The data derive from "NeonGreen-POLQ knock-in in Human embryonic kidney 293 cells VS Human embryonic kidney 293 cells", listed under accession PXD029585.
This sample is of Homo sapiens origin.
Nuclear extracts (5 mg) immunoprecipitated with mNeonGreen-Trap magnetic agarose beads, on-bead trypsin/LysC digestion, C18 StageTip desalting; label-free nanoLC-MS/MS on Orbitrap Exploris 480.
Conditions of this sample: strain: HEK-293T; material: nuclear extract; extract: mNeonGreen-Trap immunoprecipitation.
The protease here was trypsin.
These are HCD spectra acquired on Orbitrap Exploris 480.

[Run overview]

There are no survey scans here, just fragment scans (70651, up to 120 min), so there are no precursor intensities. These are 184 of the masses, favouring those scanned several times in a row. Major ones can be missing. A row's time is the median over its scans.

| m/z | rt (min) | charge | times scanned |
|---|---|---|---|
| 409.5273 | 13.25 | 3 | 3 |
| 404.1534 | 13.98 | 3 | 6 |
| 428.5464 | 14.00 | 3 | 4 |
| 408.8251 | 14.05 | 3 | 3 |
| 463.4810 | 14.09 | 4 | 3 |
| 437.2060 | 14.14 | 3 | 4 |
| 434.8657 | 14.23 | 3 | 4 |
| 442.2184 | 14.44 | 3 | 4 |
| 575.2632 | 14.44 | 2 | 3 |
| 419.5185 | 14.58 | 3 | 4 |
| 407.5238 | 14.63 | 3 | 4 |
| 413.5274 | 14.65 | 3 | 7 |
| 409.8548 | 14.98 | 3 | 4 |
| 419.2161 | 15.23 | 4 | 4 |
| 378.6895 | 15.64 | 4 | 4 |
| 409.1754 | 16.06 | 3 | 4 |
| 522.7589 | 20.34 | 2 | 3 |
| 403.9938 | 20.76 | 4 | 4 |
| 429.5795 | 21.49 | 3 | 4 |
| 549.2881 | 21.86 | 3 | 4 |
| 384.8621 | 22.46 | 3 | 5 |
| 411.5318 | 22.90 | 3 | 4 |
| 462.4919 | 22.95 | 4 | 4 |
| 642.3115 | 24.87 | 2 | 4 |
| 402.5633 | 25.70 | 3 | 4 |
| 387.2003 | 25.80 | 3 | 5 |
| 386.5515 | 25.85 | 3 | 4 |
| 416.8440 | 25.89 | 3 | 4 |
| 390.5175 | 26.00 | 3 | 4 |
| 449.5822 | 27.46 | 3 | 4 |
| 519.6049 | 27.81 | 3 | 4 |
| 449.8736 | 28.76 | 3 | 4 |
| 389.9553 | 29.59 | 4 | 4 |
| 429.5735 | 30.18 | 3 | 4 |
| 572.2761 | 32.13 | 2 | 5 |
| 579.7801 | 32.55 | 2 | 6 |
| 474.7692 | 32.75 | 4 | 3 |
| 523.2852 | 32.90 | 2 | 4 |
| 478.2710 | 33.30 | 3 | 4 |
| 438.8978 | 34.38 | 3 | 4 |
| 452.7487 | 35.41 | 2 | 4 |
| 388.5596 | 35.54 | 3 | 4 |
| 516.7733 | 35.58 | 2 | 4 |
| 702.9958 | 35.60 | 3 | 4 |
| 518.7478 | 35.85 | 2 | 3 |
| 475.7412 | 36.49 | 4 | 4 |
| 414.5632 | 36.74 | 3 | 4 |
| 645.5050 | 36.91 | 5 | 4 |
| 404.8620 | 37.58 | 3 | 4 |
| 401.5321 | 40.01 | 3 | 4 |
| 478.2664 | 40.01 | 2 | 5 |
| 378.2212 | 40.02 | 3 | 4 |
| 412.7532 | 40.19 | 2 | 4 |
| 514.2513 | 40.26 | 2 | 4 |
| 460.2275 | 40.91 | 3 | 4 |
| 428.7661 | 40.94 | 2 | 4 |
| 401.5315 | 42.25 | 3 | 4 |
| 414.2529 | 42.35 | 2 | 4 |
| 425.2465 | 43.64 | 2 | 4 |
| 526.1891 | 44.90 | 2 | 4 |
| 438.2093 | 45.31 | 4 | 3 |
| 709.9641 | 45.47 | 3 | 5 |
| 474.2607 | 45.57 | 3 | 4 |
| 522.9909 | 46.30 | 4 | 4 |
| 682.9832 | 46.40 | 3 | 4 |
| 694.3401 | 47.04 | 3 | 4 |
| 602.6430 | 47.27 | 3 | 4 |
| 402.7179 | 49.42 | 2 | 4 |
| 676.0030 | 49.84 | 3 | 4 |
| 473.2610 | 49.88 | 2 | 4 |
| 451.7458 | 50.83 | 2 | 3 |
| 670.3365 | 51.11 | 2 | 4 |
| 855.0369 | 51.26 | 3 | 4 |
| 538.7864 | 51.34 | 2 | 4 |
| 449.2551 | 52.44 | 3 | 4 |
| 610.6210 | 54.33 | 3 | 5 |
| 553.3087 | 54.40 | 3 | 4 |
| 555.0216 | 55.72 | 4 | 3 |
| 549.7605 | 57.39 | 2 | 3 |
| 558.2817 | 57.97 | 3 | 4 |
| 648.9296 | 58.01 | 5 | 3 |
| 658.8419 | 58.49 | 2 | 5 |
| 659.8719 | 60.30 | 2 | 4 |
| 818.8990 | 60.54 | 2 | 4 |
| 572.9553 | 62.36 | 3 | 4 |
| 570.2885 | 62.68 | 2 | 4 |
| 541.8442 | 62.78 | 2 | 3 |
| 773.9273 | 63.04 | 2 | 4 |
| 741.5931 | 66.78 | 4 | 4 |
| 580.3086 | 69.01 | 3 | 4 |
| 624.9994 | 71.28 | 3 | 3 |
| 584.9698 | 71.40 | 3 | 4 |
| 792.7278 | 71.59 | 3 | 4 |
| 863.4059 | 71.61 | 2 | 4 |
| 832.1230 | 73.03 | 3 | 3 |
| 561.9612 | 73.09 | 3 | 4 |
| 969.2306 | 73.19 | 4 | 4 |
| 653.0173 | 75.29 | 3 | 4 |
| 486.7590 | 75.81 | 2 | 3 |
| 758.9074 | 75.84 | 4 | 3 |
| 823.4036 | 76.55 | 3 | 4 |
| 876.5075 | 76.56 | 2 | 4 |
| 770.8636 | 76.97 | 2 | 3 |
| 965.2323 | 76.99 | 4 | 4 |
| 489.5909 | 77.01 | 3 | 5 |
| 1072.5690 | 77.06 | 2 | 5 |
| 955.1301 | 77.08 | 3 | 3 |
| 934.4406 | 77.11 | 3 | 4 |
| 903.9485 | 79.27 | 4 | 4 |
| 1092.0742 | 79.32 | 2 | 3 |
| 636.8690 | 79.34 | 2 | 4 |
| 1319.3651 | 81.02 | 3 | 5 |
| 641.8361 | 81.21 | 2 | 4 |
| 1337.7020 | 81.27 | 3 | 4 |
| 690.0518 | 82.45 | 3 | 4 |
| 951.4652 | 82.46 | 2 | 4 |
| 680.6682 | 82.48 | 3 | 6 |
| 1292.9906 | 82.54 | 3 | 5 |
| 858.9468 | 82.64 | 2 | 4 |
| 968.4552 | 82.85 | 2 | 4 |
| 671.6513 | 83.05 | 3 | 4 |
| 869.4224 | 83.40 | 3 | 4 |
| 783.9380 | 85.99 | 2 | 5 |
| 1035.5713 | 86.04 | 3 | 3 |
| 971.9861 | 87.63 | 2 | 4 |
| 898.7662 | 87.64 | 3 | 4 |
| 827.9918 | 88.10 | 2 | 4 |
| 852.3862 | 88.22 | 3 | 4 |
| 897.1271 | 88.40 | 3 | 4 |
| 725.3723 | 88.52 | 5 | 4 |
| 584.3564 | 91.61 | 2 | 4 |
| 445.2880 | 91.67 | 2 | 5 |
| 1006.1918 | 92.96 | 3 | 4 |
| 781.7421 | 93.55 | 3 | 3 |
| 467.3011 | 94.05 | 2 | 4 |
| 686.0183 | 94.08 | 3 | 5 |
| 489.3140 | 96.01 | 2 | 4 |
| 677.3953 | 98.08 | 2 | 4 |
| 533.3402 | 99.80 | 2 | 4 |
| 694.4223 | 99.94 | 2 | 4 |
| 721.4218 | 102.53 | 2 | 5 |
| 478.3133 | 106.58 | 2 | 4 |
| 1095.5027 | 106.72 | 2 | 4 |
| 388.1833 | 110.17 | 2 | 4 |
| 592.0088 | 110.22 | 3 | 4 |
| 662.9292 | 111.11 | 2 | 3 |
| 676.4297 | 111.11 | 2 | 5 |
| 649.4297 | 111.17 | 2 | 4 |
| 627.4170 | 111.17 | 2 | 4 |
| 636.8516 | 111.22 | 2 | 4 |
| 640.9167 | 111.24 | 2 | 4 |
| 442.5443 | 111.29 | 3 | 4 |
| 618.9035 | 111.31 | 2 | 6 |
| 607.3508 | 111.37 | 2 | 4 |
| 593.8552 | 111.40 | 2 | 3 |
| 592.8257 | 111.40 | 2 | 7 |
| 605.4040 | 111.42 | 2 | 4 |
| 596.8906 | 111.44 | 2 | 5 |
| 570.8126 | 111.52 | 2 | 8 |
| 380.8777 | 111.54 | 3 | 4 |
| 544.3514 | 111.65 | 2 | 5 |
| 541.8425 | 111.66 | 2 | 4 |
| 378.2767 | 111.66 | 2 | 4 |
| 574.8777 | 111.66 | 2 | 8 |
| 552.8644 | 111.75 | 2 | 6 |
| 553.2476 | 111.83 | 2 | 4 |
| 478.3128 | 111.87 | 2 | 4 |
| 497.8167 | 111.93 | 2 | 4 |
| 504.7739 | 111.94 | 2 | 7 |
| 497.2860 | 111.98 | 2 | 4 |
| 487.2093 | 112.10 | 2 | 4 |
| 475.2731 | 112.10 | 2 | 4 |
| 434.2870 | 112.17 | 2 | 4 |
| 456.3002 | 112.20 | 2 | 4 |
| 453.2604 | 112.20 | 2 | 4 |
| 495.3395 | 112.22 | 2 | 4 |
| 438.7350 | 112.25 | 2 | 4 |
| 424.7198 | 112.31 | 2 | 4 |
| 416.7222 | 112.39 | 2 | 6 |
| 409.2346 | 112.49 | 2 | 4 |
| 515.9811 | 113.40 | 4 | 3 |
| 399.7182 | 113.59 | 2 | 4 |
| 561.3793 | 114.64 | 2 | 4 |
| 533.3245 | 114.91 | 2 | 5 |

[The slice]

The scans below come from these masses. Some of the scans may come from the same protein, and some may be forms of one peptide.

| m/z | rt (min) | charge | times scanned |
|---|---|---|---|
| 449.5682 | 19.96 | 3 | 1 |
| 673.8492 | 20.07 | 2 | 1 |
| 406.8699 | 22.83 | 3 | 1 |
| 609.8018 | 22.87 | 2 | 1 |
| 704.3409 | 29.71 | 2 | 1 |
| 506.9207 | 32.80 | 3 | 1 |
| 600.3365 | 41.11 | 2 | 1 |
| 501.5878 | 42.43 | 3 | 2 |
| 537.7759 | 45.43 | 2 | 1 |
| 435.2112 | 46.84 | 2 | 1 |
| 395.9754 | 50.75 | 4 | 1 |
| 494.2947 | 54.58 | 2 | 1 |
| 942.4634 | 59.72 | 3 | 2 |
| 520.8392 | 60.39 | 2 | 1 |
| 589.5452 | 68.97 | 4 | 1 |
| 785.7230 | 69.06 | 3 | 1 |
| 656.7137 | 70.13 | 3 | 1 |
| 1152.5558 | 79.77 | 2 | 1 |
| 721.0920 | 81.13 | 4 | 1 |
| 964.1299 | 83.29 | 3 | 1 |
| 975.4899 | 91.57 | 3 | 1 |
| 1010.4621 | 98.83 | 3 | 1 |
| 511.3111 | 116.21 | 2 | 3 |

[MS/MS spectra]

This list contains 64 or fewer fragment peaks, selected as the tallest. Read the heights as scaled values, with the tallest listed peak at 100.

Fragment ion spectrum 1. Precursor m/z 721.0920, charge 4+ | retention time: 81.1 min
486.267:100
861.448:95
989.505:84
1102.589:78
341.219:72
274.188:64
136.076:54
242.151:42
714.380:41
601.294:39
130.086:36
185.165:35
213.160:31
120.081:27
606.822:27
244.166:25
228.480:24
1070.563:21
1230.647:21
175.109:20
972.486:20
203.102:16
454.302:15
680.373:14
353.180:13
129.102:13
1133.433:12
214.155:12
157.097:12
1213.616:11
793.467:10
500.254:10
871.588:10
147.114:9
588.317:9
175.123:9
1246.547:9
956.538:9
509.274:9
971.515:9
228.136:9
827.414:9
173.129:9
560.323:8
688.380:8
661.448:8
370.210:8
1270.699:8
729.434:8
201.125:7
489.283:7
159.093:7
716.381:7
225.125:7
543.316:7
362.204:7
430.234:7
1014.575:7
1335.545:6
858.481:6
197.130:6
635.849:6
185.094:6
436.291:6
Peptide: TTFAWHTEDMDLYSINYLHLGEPK
Match confidence: 90%
From: Lysine-specific demethylase 4D (KDM4D, Q6B0I6)
Marked peaks: Y immonium at 136.076 | y1-NH3 at 130.086 | F immonium at 120.081 | y2 at 244.166 | y9 at 1070.563 | a2 at 175.109 | b2 at 203.102 | y6 at 680.373 | y1-H2O at 129.102 | y7 at 793.467 | y1 at 147.114 | b21-NH3++ at 1246.547 | y8 at 956.538 | y11 at 1270.699 | W immonium at 159.093 | y5 at 543.316 | y4 at 430.234 | b11 at 1335.545 | y11++ at 635.849 | b2-H2O at 185.094

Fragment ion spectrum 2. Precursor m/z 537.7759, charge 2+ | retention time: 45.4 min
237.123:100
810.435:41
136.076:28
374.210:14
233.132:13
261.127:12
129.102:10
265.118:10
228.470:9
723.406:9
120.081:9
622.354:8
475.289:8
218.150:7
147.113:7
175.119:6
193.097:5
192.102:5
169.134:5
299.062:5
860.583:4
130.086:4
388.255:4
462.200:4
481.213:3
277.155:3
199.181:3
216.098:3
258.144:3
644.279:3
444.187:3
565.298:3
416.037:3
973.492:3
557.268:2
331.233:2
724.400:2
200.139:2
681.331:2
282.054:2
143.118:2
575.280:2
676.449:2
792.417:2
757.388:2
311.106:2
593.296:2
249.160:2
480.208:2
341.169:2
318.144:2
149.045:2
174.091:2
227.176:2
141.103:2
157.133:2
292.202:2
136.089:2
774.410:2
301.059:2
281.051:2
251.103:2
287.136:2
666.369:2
Peptide: TYSTFSGLAK
Match confidence: 99%
From: Zinc finger protein SNAI2 (SNAI2, O43623)
Marked peaks: a2 at 237.123 | y8 at 810.435 | Y immonium at 136.076 | y1-H2O at 129.102 | b2 at 265.118 | y7 at 723.406 | F immonium at 120.081 | y6 at 622.354 | y5 at 475.289 | y2 at 218.150 | y1 at 147.113 | y1-NH3 at 130.086 | y4 at 388.255 | int. SGL at 258.144 | y9 at 973.492 | y3 at 331.233 | y2-H2O at 200.139 | y8-H2O at 792.417 | int. YS at 251.103

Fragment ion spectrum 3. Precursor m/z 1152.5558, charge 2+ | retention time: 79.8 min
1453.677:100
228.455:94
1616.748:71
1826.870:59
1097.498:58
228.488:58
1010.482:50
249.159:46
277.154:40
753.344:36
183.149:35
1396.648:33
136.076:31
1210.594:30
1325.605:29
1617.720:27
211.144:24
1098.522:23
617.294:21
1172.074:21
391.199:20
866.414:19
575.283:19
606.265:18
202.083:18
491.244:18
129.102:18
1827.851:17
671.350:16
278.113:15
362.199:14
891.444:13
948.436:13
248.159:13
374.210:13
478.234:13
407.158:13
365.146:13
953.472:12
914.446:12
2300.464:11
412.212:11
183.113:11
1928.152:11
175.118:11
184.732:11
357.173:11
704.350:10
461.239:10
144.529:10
Peptide: IYNSPIYGADISGSLFDENTK
Match confidence: 99%
From: Lysine-specific demethylase 4D (KDM4D, Q6B0I6)
Marked peaks: y14 at 1453.677 | y15 at 1616.748 | y17 at 1826.870 | y10 at 1097.498 | y9 at 1010.482 | a2 at 249.159 | b2 at 277.154 | y6 at 753.344 | int. PI-CO at 183.149 | y13 at 1396.648 | Y immonium at 136.076 | y11 at 1210.594 | y12 at 1325.605 | int. PI at 211.144 | int. PIYGAD at 617.294 | b3 at 391.199 | y7 at 866.414 | b5 at 575.283 | y5 at 606.265 | int. NS at 202.083 | y4 at 491.244 | y1-H2O at 129.102 | b6-NH3 at 671.350 | int. YN at 278.113 | y3 at 362.199 | y18-H2O++ at 948.436 | y2 at 248.159 | int. PIY at 374.210 | b4 at 478.234 | int. YGAD at 407.158 | int. YNS at 365.146 | y8 at 953.472 | int. SPIY at 461.239

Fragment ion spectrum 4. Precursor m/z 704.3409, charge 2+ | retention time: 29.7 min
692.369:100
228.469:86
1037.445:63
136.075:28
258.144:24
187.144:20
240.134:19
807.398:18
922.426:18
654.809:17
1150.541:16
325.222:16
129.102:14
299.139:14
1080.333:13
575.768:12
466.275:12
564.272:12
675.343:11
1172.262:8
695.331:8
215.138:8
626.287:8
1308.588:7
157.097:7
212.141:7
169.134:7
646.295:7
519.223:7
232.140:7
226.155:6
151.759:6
Peptide: VGTIDDDPEYRK
Match confidence: 99%
From: Regulator of nonsense transcripts 3B (UPF3B, Q9BZI7)
Marked peaks: y5 at 692.369 | y8 at 1037.445 | Y immonium at 136.075 | b3 at 258.144 | int. TI-CO at 187.144 | b3-H2O at 240.134 | y6 at 807.398 | y7 at 922.426 | y11++ at 654.809 | y9 at 1150.541 | a2 at 129.102 | y9++ at 575.768 | y3 at 466.275 | y5-NH3 at 675.343 | precursor-H2O++ at 695.331 | int. TI at 215.138 | y10++ at 626.287 | y11 at 1308.588 | b2 at 157.097 | y11-NH3++ at 646.295 | y8++ at 519.223

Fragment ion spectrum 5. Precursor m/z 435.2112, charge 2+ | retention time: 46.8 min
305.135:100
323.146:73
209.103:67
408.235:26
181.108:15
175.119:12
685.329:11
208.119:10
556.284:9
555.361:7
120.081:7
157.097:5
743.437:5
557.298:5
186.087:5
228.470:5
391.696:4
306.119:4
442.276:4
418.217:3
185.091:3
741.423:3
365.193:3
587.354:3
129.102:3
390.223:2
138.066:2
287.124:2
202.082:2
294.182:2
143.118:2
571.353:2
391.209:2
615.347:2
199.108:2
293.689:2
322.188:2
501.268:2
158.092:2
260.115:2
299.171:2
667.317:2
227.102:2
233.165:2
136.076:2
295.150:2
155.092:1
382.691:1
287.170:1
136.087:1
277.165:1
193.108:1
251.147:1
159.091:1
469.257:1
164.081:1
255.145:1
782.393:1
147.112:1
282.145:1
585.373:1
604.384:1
Peptide: SPESFFR
Match confidence: 90%
From: Transcription termination factor 1, mitochondrial (MTERF1, Q99551)
Marked peaks: y1 at 175.119 | y5 at 685.329 | y4 at 556.284 | F immonium at 120.081 | a2 at 157.097 | y6++ at 391.696 | b2 at 185.091 | y2 at 322.188 | y1-NH3 at 158.092 | y5-H2O at 667.317 | y6-H2O++ at 382.691 | y3 at 469.257 | y6 at 782.393

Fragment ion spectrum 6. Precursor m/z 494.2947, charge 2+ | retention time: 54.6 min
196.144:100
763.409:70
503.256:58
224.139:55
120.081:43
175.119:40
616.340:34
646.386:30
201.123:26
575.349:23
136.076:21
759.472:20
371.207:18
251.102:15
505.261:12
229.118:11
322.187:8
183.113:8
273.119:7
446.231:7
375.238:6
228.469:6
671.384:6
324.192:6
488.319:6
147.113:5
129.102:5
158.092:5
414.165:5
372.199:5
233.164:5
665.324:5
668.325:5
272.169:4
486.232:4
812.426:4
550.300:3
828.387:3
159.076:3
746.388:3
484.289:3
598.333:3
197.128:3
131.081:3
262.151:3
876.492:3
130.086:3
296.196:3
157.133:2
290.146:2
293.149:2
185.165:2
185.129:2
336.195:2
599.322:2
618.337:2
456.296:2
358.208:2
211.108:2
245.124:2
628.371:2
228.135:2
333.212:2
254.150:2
Peptide: EVIASIISR
Match confidence: 99%
From: Transcription termination factor 1, mitochondrial (MTERF1, Q99551)
Marked peaks: y1 at 175.119 | y6 at 646.386 | a2 at 201.123 | y5 at 575.349 | y7 at 759.472 | b2 at 229.118 | y3 at 375.238 | b3-H2O at 324.192 | y4 at 488.319 | y1-NH3 at 158.092 | y2 at 262.151 | y3-NH3 at 358.208 | b2-H2O at 211.108 | y2-NH3 at 245.124 | y6-H2O at 628.371

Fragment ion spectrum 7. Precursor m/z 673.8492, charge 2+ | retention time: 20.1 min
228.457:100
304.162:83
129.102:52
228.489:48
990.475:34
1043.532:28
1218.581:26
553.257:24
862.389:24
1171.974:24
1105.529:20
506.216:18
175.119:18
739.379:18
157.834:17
Peptide: KLDKENLSDER
Match confidence: 99%
From: Regulator of nonsense transcripts 3B (UPF3B, Q9BZI7)
Marked peaks: y2 at 304.162 | y8 at 990.475 | b9 at 1043.532 | y10 at 1218.581 | y9++ at 553.257 | y7 at 862.389 | y9 at 1105.529 | y4 at 506.216 | y1 at 175.119

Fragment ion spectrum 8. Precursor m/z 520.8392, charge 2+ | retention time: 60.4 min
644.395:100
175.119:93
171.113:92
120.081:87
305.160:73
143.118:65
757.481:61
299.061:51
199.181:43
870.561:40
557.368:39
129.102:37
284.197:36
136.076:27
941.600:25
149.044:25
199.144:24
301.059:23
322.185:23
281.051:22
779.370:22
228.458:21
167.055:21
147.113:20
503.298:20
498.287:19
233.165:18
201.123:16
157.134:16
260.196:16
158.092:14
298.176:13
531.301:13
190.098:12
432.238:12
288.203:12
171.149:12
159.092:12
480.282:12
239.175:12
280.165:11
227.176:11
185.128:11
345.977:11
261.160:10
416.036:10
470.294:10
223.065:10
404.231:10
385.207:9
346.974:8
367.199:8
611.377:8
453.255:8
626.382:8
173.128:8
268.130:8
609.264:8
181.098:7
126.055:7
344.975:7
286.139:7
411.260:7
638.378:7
Peptide: VALISPTVLK
Match confidence: 99%
From: Lysine-specific demethylase 4D (KDM4D, Q6B0I6) (or a close relative)
Marked peaks: y6 at 644.395 | b2 at 171.113 | a2 at 143.118 | y7 at 757.481 | y8 at 870.561 | y5 at 557.368 | y1-H2O at 129.102 | b3 at 284.197 | y9 at 941.600 | y1 at 147.113 | y2 at 260.196 | int. ISP at 298.176 | int. ISP-H2O at 280.165 | int. SPTV at 385.207 | y6-H2O at 626.382 | int. SPT-H2O at 268.130 | int. SPT at 286.139 | int. LISP at 411.260

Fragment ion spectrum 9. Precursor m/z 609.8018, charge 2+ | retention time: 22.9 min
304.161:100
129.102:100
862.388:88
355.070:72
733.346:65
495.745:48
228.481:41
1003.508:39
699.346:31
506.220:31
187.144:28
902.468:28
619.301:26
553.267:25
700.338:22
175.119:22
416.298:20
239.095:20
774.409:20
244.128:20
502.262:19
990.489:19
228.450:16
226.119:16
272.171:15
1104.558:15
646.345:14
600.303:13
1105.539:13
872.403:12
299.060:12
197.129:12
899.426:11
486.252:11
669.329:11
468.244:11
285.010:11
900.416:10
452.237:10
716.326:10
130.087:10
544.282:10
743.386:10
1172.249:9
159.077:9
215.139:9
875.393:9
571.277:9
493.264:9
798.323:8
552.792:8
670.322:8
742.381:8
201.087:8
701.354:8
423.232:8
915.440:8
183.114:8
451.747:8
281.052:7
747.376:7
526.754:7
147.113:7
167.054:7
Compared with scan 7, the neutral mass is about 128.09 Da lighter. Shared peaks include that scan's y1, y2, y4, y7 and y8. Moved by the same mass: that scan's b9 to 915.440 (b8 here).
Peptide: LDKENLSDER
Match confidence: 99%
From: Regulator of nonsense transcripts 3B (UPF3B, Q9BZI7)
Marked peaks: y2 at 304.161 | y7 at 862.388 | y6 at 733.346 | y8++ at 495.745 | y4 at 506.220 | y5 at 619.301 | y1 at 175.119 | y8 at 990.489 | b5 at 600.303 | b4 at 486.252 | b4-H2O at 468.244 | y6-NH3 at 716.326 | b8 at 915.440

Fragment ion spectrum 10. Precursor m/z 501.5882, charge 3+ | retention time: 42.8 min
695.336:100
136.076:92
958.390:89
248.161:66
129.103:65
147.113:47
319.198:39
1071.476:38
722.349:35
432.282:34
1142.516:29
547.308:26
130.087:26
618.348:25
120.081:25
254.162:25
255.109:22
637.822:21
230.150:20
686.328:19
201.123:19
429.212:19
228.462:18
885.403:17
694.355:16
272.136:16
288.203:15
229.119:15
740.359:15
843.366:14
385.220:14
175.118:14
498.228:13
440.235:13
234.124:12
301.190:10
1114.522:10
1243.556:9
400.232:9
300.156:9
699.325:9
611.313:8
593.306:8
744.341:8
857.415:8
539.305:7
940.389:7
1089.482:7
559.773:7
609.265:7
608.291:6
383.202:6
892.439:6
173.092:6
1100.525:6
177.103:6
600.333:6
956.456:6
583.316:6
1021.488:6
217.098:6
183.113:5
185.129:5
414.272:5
Peptide: DRPAMQLYQPGAR
Match confidence: 90%
From: Regulator of nonsense transcripts 3B (UPF3B, Q9BZI7)
Marked peaks: Y immonium at 136.076 | b2-NH3 at 255.109 | y12++ at 694.355 | b2 at 272.136 | y1 at 175.118 | y4 at 400.232 | b6 at 699.325 | y4-NH3 at 383.202

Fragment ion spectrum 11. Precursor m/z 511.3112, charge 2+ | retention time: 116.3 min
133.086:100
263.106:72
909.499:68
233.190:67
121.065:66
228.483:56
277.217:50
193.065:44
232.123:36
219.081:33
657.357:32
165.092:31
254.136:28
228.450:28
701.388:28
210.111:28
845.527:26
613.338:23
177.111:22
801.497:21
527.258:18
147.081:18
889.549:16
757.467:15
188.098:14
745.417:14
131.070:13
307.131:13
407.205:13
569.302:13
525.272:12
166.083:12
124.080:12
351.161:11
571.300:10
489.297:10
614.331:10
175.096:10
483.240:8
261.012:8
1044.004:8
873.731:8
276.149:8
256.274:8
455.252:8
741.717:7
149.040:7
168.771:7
Peptide: no reliable match

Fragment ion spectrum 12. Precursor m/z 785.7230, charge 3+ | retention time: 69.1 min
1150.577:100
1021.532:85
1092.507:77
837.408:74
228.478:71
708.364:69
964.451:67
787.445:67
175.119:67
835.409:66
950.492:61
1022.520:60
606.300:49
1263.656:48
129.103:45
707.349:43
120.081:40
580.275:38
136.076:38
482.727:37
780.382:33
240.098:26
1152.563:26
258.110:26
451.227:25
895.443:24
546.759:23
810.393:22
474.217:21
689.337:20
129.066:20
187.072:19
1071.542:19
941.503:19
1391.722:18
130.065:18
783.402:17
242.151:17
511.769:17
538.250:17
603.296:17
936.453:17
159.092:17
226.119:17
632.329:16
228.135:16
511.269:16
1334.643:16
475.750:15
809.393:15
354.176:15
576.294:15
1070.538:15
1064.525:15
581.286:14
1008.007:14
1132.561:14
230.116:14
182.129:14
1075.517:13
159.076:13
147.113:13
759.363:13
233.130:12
Peptide: NRTSFTQEQIEALEKEFER
Match confidence: 99%
From: Paired box protein Pax-6 (PAX6, P26367)
Marked peaks: y9 at 1150.577 | y8 at 1021.532 | b9 at 1092.507 | y6 at 837.408 | y5 at 708.364 | b8 at 964.451 | y1 at 175.119 | b7 at 835.409 | y7 at 950.492 | b5 at 606.300 | y10 at 1263.656 | b6 at 707.349 | F immonium at 120.081 | y4 at 580.275 | b8++ at 482.727 | int. QE-H2O at 240.098 | int. QE at 258.110 | y3 at 451.227 | b9++ at 546.759 | b8-NH3++ at 474.217 | b6-H2O at 689.337 | y11 at 1391.722 | int. QI at 242.151 | y8++ iso1 at 511.769 | b9-NH3++ at 538.250 | b10++ at 603.296 | a8 at 936.453 | y3++ at 226.119 | y10++ at 632.329 | y8++ at 511.269 | b11 at 1334.643 | y7++ at 475.750 | b6++ at 354.176 | y9-H2O at 1132.561 | b4++ at 230.116

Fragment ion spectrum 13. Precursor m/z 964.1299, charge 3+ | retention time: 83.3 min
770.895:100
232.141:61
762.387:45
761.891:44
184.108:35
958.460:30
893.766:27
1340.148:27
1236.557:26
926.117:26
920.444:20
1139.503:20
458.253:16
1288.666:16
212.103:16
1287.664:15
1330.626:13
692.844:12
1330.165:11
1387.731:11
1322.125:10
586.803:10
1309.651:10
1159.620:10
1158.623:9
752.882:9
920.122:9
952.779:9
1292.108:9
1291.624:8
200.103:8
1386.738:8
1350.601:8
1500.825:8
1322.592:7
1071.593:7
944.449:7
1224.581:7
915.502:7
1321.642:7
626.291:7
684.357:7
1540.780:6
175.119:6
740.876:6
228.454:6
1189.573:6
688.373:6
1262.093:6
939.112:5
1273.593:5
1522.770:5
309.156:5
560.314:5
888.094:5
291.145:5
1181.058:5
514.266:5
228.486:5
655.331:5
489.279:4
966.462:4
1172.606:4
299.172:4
Peptide: NPPGFAFVEFEDPRDAADAVRELDGR
Match confidence: 90%
From: Serine/arginine-rich splicing factor 3 (SRSF3, P84103)
Marked peaks: y14++ at 770.895 | y2 at 232.141 | y14-NH3++ at 762.387 | y14-H2O++ at 761.891 | a2 at 184.108 | precursor-NH3+++ at 958.460 | y24+++ at 893.766 | y24++ at 1340.148 | y25+++ at 926.117 | y8++ at 458.253 | b2 at 212.103 | y11++ at 586.803 | y23++ at 1291.624 | b12 at 1350.601 | y8 at 915.502 | int. PRDAAD at 626.291 | y14 at 1540.780 | y1 at 175.119 | y21++ at 1189.573 | y14-H2O at 1522.770 | b3 at 309.156 | b3-H2O at 291.145 | y21-NH3++ at 1181.058 | int. RELD at 514.266 | y17++ at 966.462 | y11 at 1172.606

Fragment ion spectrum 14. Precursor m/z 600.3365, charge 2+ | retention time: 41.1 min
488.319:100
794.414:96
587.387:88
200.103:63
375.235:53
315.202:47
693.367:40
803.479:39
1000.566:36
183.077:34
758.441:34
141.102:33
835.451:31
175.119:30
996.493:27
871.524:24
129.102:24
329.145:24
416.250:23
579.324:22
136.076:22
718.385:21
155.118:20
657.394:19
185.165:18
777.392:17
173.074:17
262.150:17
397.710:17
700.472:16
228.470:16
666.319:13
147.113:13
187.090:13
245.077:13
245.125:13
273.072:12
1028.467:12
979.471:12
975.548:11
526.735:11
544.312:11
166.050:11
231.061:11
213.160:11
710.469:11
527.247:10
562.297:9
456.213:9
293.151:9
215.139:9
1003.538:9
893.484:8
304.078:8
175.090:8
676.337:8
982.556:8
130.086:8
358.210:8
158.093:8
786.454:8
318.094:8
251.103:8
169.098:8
Peptide: AQELTLQTPAK
Match confidence: 99%
From: Lysine-specific demethylase 4D (KDM4D, Q6B0I6)
Marked peaks: b2 at 200.103 | y3 at 315.202 | y9 at 1000.566 | b2-NH3 at 183.077 | y7 at 758.441 | y8 at 871.524 | y1-H2O at 129.102 | b3 at 329.145 | y4 at 416.250 | y6 at 657.394 | y1 at 147.113 | y5 at 544.312 | y9-H2O at 982.556 | y1-NH3 at 130.086

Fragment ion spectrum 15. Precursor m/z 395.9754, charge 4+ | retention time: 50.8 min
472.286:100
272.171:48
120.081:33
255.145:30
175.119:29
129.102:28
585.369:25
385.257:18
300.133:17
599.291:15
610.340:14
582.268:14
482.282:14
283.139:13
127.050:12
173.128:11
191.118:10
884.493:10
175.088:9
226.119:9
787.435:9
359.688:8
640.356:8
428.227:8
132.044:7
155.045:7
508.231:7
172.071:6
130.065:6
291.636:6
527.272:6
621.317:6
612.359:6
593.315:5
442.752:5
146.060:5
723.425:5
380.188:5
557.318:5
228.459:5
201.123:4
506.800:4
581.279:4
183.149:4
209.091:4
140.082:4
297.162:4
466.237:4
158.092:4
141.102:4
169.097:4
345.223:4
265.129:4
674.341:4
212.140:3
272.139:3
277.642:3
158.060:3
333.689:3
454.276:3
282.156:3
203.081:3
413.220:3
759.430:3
Peptide: AFSRPWLLQGHIR
Match confidence: 90%
From: Zinc finger protein SNAI2 (SNAI2, O43623)
Marked peaks: F immonium at 120.081 | y1 at 175.119 | y5 at 610.340 | y4 at 482.282 | a2 at 191.118 | y5-NH3 at 593.315 | y6 at 723.425 | y5-NH3++ at 297.162 | y1-NH3 at 158.092

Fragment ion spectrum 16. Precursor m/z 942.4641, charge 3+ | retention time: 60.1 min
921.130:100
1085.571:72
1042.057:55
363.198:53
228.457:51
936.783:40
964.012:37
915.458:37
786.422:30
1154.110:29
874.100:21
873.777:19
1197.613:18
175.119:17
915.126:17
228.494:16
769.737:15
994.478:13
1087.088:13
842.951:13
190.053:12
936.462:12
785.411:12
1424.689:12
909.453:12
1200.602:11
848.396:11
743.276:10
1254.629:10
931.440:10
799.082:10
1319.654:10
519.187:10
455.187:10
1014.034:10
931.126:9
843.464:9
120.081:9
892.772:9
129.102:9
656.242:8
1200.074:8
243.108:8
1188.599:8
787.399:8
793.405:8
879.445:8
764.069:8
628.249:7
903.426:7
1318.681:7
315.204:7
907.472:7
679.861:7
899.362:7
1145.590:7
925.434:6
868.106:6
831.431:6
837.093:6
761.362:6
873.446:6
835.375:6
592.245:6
Peptide: (ac)-M(ox)QNSHSGVNQLGGVFVNGRPLPDSTR
Match confidence: 99%
From: Paired box protein Pax-6 (PAX6, P26367)
Marked peaks: precursor-CH4SO+++ at 921.130 | y21++ at 1085.571 | y20++ at 1042.057 | y3 at 363.198 | precursor-NH3+++ at 936.783 | y18++ at 964.012 | y15++ at 786.422 | y22++ at 1154.110 | y23++ at 1197.613 | y1 at 175.119 | y16++ at 842.951 | b1 at 190.053 | precursor-H2O+++ at 936.462 | y7 at 785.411 | b16-H2O++ at 848.396 | b6 at 743.276 | y24++ at 1254.629 | b4 at 519.187 | b4-CH4SO at 455.187 | F immonium at 120.081 | b5 at 656.242 | int. QN at 243.108 | y23-H2O++ at 1188.599 | y25+++ at 879.445 | a5 at 628.249 | y25++ at 1318.681 | y12++ at 679.861 | b8 at 899.362 | y22-NH3++ at 1145.590 | b5-CH4SO at 592.245

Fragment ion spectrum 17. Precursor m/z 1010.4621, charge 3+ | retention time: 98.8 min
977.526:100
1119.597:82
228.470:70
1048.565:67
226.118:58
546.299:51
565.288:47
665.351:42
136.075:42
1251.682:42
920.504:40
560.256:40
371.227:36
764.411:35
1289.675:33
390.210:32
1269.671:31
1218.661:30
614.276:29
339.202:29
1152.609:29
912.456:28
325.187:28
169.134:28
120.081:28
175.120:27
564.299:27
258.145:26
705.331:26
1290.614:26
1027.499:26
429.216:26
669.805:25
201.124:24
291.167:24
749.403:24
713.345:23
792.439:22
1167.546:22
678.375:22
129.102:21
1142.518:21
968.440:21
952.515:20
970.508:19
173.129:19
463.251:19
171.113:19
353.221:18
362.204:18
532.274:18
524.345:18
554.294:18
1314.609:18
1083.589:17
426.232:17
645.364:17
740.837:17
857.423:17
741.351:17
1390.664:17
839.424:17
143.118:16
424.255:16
Peptide: not identified
Some peaks fit a peptide that may have been co-isolated: AVAGEADVPFYYASGSEFDEMFVGVGASR, 3+, precursor 1010.13. Ions: b2 at 171.113 | y1 at 175.120 | y4 at 390.210 | y6 at 546.299 | b7 at 614.276 | y7 at 645.364 | b8 at 713.345 | y8 at 792.439 | y11 at 1167.546 | y12 at 1314.609

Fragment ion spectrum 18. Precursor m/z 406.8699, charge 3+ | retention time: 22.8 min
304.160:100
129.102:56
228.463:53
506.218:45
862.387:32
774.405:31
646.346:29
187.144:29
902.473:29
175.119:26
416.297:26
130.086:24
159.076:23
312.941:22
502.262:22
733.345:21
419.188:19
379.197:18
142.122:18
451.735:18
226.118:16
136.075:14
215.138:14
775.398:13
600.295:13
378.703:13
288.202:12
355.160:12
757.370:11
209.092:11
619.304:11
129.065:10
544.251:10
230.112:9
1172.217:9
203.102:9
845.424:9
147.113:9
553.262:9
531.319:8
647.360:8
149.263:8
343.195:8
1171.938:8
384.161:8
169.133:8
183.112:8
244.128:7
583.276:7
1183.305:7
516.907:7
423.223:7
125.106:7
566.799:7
The same neutral mass as scan 9, in a different charge state and at about the same time. The peaks in common include that scan's b5, y1, y2, y4, y5, y6 and y7.
Peptide: LDKENLSDER
Match confidence: 99%
From: Regulator of nonsense transcripts 3B (UPF3B, Q9BZI7)
Marked peaks: y2 at 304.160 | y4 at 506.218 | y7 at 862.387 | y1 at 175.119 | y6 at 733.345 | y3 at 419.188 | b5 at 600.295 | y5 at 619.304 | y9-H2O++ at 544.251 | y9++ at 553.262 | b5-NH3 at 583.276
Looks chimeric with: ITTGAQDDLRK, 3+, precursor 406.55. Ions: y1 at 147.113 | b2 at 215.138 | y3 at 416.297 | y4 at 531.319 | y5 at 646.346 | y6 at 774.405

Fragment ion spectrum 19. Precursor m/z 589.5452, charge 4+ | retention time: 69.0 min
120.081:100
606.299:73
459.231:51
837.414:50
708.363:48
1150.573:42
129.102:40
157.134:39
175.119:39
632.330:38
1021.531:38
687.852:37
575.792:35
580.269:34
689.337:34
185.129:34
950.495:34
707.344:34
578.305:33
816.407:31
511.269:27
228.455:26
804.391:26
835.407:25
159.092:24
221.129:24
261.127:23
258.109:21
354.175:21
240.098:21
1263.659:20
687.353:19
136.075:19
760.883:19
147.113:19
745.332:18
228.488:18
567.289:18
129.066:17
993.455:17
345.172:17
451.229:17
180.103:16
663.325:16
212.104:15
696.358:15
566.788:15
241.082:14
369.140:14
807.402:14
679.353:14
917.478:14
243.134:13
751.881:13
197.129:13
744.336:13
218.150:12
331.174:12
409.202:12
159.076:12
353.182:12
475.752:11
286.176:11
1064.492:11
The same neutral mass as scan 12, in a different charge state and at about the same time. Recurring here: scan 12's y6, y7, y7++, y8, y8++, y9, y10 and y10++.
Peptide: NRTSFTQEQIEALEKEFER
Match confidence: 99%
From: Paired box protein Pax-6 (PAX6, P26367)
Marked peaks: F immonium at 120.081 | b5 at 606.299 | b4 at 459.231 | y6 at 837.414 | y5 at 708.363 | y9 at 1150.573 | int. AL-CO at 157.134 | y1 at 175.119 | y10++ at 632.330 | y8 at 1021.531 | y11-NH3++ at 687.852 | y9++ at 575.792 | y4 at 580.269 | b6-H2O at 689.337 | int. AL at 185.129 | y7 at 950.495 | b6 at 707.344 | a5 at 578.305 | y13-NH3++ at 816.407 | y8++ at 511.269 | b7 at 835.407 | int. QE at 258.109 | b6++ at 354.175 | int. QE-H2O at 240.098 | y10 at 1263.659 | y11-H2O++ at 687.353 | y12++ at 760.883 | y9-H2O++ iso1 at 567.289 | b6-H2O++ at 345.172 | y3 at 451.229 | y11++ at 696.358 | y9-H2O++ at 566.788 | a6 at 679.353 | int. IE at 243.134 | y12-H2O++ at 751.881 | b7-H2O++ at 409.202 | y7++ at 475.752

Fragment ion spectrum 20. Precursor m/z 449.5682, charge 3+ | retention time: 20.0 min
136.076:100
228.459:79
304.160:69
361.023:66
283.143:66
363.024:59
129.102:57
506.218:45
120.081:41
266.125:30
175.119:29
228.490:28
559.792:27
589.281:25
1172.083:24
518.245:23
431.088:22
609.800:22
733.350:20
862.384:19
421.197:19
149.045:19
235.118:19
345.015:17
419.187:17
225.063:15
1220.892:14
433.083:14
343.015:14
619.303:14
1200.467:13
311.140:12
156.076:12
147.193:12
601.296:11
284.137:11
Same neutral mass as scan 7, in a different charge state and at about the same time. Shared peaks include scan 7's y1, y2, y4 and y7.
Peptide: KLDKENLSDER
Match confidence: 99%
From: Regulator of nonsense transcripts 3B (UPF3B, Q9BZI7)
Marked peaks: y2 at 304.160 | y4 at 506.218 | y1 at 175.119 | y10++ at 609.800 | y6 at 733.350 | y7 at 862.384 | y3 at 419.187 | y5 at 619.303 | y5-H2O at 601.296

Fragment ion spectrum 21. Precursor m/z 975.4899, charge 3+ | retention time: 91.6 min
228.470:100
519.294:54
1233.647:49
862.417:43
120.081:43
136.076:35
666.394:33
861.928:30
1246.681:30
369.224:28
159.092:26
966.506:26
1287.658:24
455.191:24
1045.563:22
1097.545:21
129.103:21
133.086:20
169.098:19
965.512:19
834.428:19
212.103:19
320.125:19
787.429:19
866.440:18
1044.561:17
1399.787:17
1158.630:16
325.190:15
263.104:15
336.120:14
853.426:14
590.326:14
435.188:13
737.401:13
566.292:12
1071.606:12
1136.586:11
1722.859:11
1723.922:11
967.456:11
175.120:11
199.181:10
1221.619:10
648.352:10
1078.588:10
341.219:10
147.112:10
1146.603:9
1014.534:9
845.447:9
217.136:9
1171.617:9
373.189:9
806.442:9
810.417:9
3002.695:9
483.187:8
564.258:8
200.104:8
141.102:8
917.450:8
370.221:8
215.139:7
Peptide: FDGYVFLDNKGQEYPAIVEFAPFQK picked at isotope +2
Match confidence: 98%
From: Regulator of nonsense transcripts 3B (UPF3B, Q9BZI7)
Marked peaks: y4 at 519.294 | F immonium at 120.081 | Y immonium at 136.076 | y11 at 1246.681 | a4 at 455.191 | y19++ at 1097.545 | y1-H2O at 129.103 | y8 at 965.512 | b3 at 320.125 | y7 at 866.440 | b2 at 263.104 | int. DGY at 336.120 | y15-H2O++ at 853.426 | y5 at 590.326 | int. DGYV at 435.188 | y6 at 737.401 | y9 at 1078.588 | y1 at 147.112 | int. PFQ at 373.189 | b4 at 483.187

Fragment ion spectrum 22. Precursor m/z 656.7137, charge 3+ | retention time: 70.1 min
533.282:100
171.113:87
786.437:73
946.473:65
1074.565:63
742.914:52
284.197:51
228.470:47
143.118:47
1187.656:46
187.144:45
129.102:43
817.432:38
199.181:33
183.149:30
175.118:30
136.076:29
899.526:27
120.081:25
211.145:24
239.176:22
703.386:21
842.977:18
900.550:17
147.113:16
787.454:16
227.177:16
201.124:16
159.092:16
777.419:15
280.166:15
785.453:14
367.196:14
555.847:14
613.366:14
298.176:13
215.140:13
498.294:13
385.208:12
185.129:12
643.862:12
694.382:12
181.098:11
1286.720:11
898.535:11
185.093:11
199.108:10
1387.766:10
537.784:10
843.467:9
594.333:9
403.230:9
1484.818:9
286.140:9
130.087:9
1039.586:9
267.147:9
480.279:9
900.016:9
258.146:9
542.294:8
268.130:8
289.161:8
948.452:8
Relative to scan 8, this peptide measures about 927.46 Da heavier. Shared peaks include that scan's b2 and b3. Moved by the same mass: that scan's y1 to 1074.565 (y9 here), y2 to 1187.656 (y10 here), y5 to 1484.818 (y13 here).
Peptide: VALISPTVLKENGIPFNR
Match confidence: 99%
From: Lysine-specific demethylase 4D (KDM4D, Q6B0I6)
Marked peaks: y4 at 533.282 | b2 at 171.113 | y14++ at 786.437 | y8 at 946.473 | y9 at 1074.565 | y13++ at 742.914 | b3 at 284.197 | a2 at 143.118 | y10 at 1187.656 | y7 at 817.432 | int. LI-CO at 199.181 | int. IP-CO at 183.149 | y1 at 175.118 | y16++ at 899.526 | F immonium at 120.081 | int. IP at 211.145 | y6 at 703.386 | y15++ at 842.977 | int. LI at 227.177 | int. IS at 201.124 | y14-H2O++ at 777.419 | int. ISP-H2O at 280.166 | int. ISP at 298.176 | int. SPTV at 385.208 | int. AL at 185.129 | y11++ at 643.862 | y12++ at 694.382 | int. PT-H2O at 181.098 | y11 at 1286.720 | int. SP at 185.093 | int. PT at 199.108 | y12 at 1387.766 | y9++ at 537.784 | y10++ at 594.333 | y13 at 1484.818 | int. SPT at 286.140 | y4++ at 267.147 | int. KE at 258.146 | int. SPT-H2O at 268.130 | y2 at 289.161

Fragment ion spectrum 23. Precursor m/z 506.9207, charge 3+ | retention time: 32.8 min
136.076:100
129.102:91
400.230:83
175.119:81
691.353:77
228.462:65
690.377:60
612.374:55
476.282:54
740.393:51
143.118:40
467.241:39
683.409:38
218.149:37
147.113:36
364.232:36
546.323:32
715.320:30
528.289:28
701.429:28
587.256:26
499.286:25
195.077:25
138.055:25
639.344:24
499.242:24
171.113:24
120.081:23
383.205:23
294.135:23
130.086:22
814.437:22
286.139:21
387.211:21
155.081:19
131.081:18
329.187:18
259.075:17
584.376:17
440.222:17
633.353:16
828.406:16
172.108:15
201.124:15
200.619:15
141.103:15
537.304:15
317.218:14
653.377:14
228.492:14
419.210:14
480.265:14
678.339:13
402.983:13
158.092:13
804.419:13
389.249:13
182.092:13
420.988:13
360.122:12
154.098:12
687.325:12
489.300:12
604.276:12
Relative to scan 10, the neutral mass is about 16.00 Da heavier. The peaks in common include scan 10's y1 and y4. Shifted by that mass: scan 10's b6 to 715.320.
Peptide: DRPAM(ox)QLYQPGAR
Match confidence: 99%
From: Regulator of nonsense transcripts 3B (UPF3B, Q9BZI7)
Marked peaks: Y immonium at 136.076 | y4 at 400.230 | y1 at 175.119 | y6 at 691.353 | b6 at 715.320 | y5 at 528.289 | b5 at 587.256 | y4-NH3 at 383.205 | b5++ at 294.135 | b4 at 440.222 | b7 at 828.406 | y4++ at 200.619 | y1-NH3 at 158.092 | a6 at 687.325
Looks chimeric with: KAEIGIAM(ox)GSGTAVAK, 3+, precursor 507.28. Ions: y1 at 147.113 | y2 at 218.149 | y3 at 317.218 | y5 at 489.300 | b5 at 499.286 | y6 at 546.323 | b6 at 612.374 | y7 at 633.353 | b7 at 683.409 | y8 at 690.377

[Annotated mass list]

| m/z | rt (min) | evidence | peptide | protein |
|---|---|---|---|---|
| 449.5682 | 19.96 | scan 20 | KLDKENLSDER | UPF3B |
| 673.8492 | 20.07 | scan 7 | KLDKENLSDER | UPF3B |
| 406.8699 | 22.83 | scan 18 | LDKENLSDER | UPF3B |
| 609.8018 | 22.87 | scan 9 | LDKENLSDER | UPF3B |
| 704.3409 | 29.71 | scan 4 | VGTIDDDPEYRK | UPF3B |
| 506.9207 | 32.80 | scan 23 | DRPAM(ox)QLYQPGAR | UPF3B |
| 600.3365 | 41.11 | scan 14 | AQELTLQTPAK | KDM4D |
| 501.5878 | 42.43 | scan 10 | DRPAMQLYQPGAR | UPF3B |
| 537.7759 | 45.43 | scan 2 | TYSTFSGLAK | SNAI2 |
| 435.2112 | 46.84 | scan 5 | SPESFFR | MTERF1 |
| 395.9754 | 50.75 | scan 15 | AFSRPWLLQGHIR | SNAI2 |
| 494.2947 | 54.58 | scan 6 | EVIASIISR | MTERF1 |
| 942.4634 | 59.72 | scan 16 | (ac)-M(ox)QNSHSGVNQLGGVFVNGRPLPDSTR | PAX6 |
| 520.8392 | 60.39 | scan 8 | VALISPTVLK | KDM4D (or a close relative) |
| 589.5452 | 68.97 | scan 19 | NRTSFTQEQIEALEKEFER | PAX6 |
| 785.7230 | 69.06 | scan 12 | NRTSFTQEQIEALEKEFER | PAX6 |
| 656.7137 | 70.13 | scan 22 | VALISPTVLKENGIPFNR | KDM4D |
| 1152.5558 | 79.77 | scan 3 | IYNSPIYGADISGSLFDENTK | KDM4D |
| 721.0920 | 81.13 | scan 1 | TTFAWHTEDMDLYSINYLHLGEPK | KDM4D |
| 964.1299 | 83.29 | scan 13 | NPPGFAFVEFEDPRDAADAVRELDGR | SRSF3 |
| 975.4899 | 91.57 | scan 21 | FDGYVFLDNKGQEYPAIVEFAPFQK picked at isotope +2 | UPF3B |
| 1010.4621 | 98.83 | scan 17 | unlabelled | - |
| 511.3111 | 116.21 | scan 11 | unlabelled | - |

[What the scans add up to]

- Scans 1, 3, 8, 14 and 22: 5 peptides of Lysine-specific demethylase 4D (KDM4D, Q6B0I6). These scans cover residues 130-150, 187-210, 246-263 and 462-472 of its 523 residues. 1 of the peptides could also come from a close relative.
- Scans 2 and 15: 2 peptides of Zinc finger protein SNAI2 (SNAI2, O43623). These scans cover residues 136-145 and 193-205 of its 268 residues.
- Scans 4, 7, 9, 10, 18, 20, 21 and 23: 5 peptides of Regulator of nonsense transcripts 3B (UPF3B, Q9BZI7). These scans cover residues 114-138, 151-162, 303-313 and 435-447 of its 483 residues.
- Scans 5 and 6: 2 peptides of Transcription termination factor 1, mitochondrial (MTERF1, Q99551). These scans cover residues 119-127 and 163-169 of its 399 residues.
- Scans 12, 16 and 19: 2 peptides of Paired box protein Pax-6 (PAX6, P26367). These scans cover residues 1-26 and 213-231 of its 422 residues.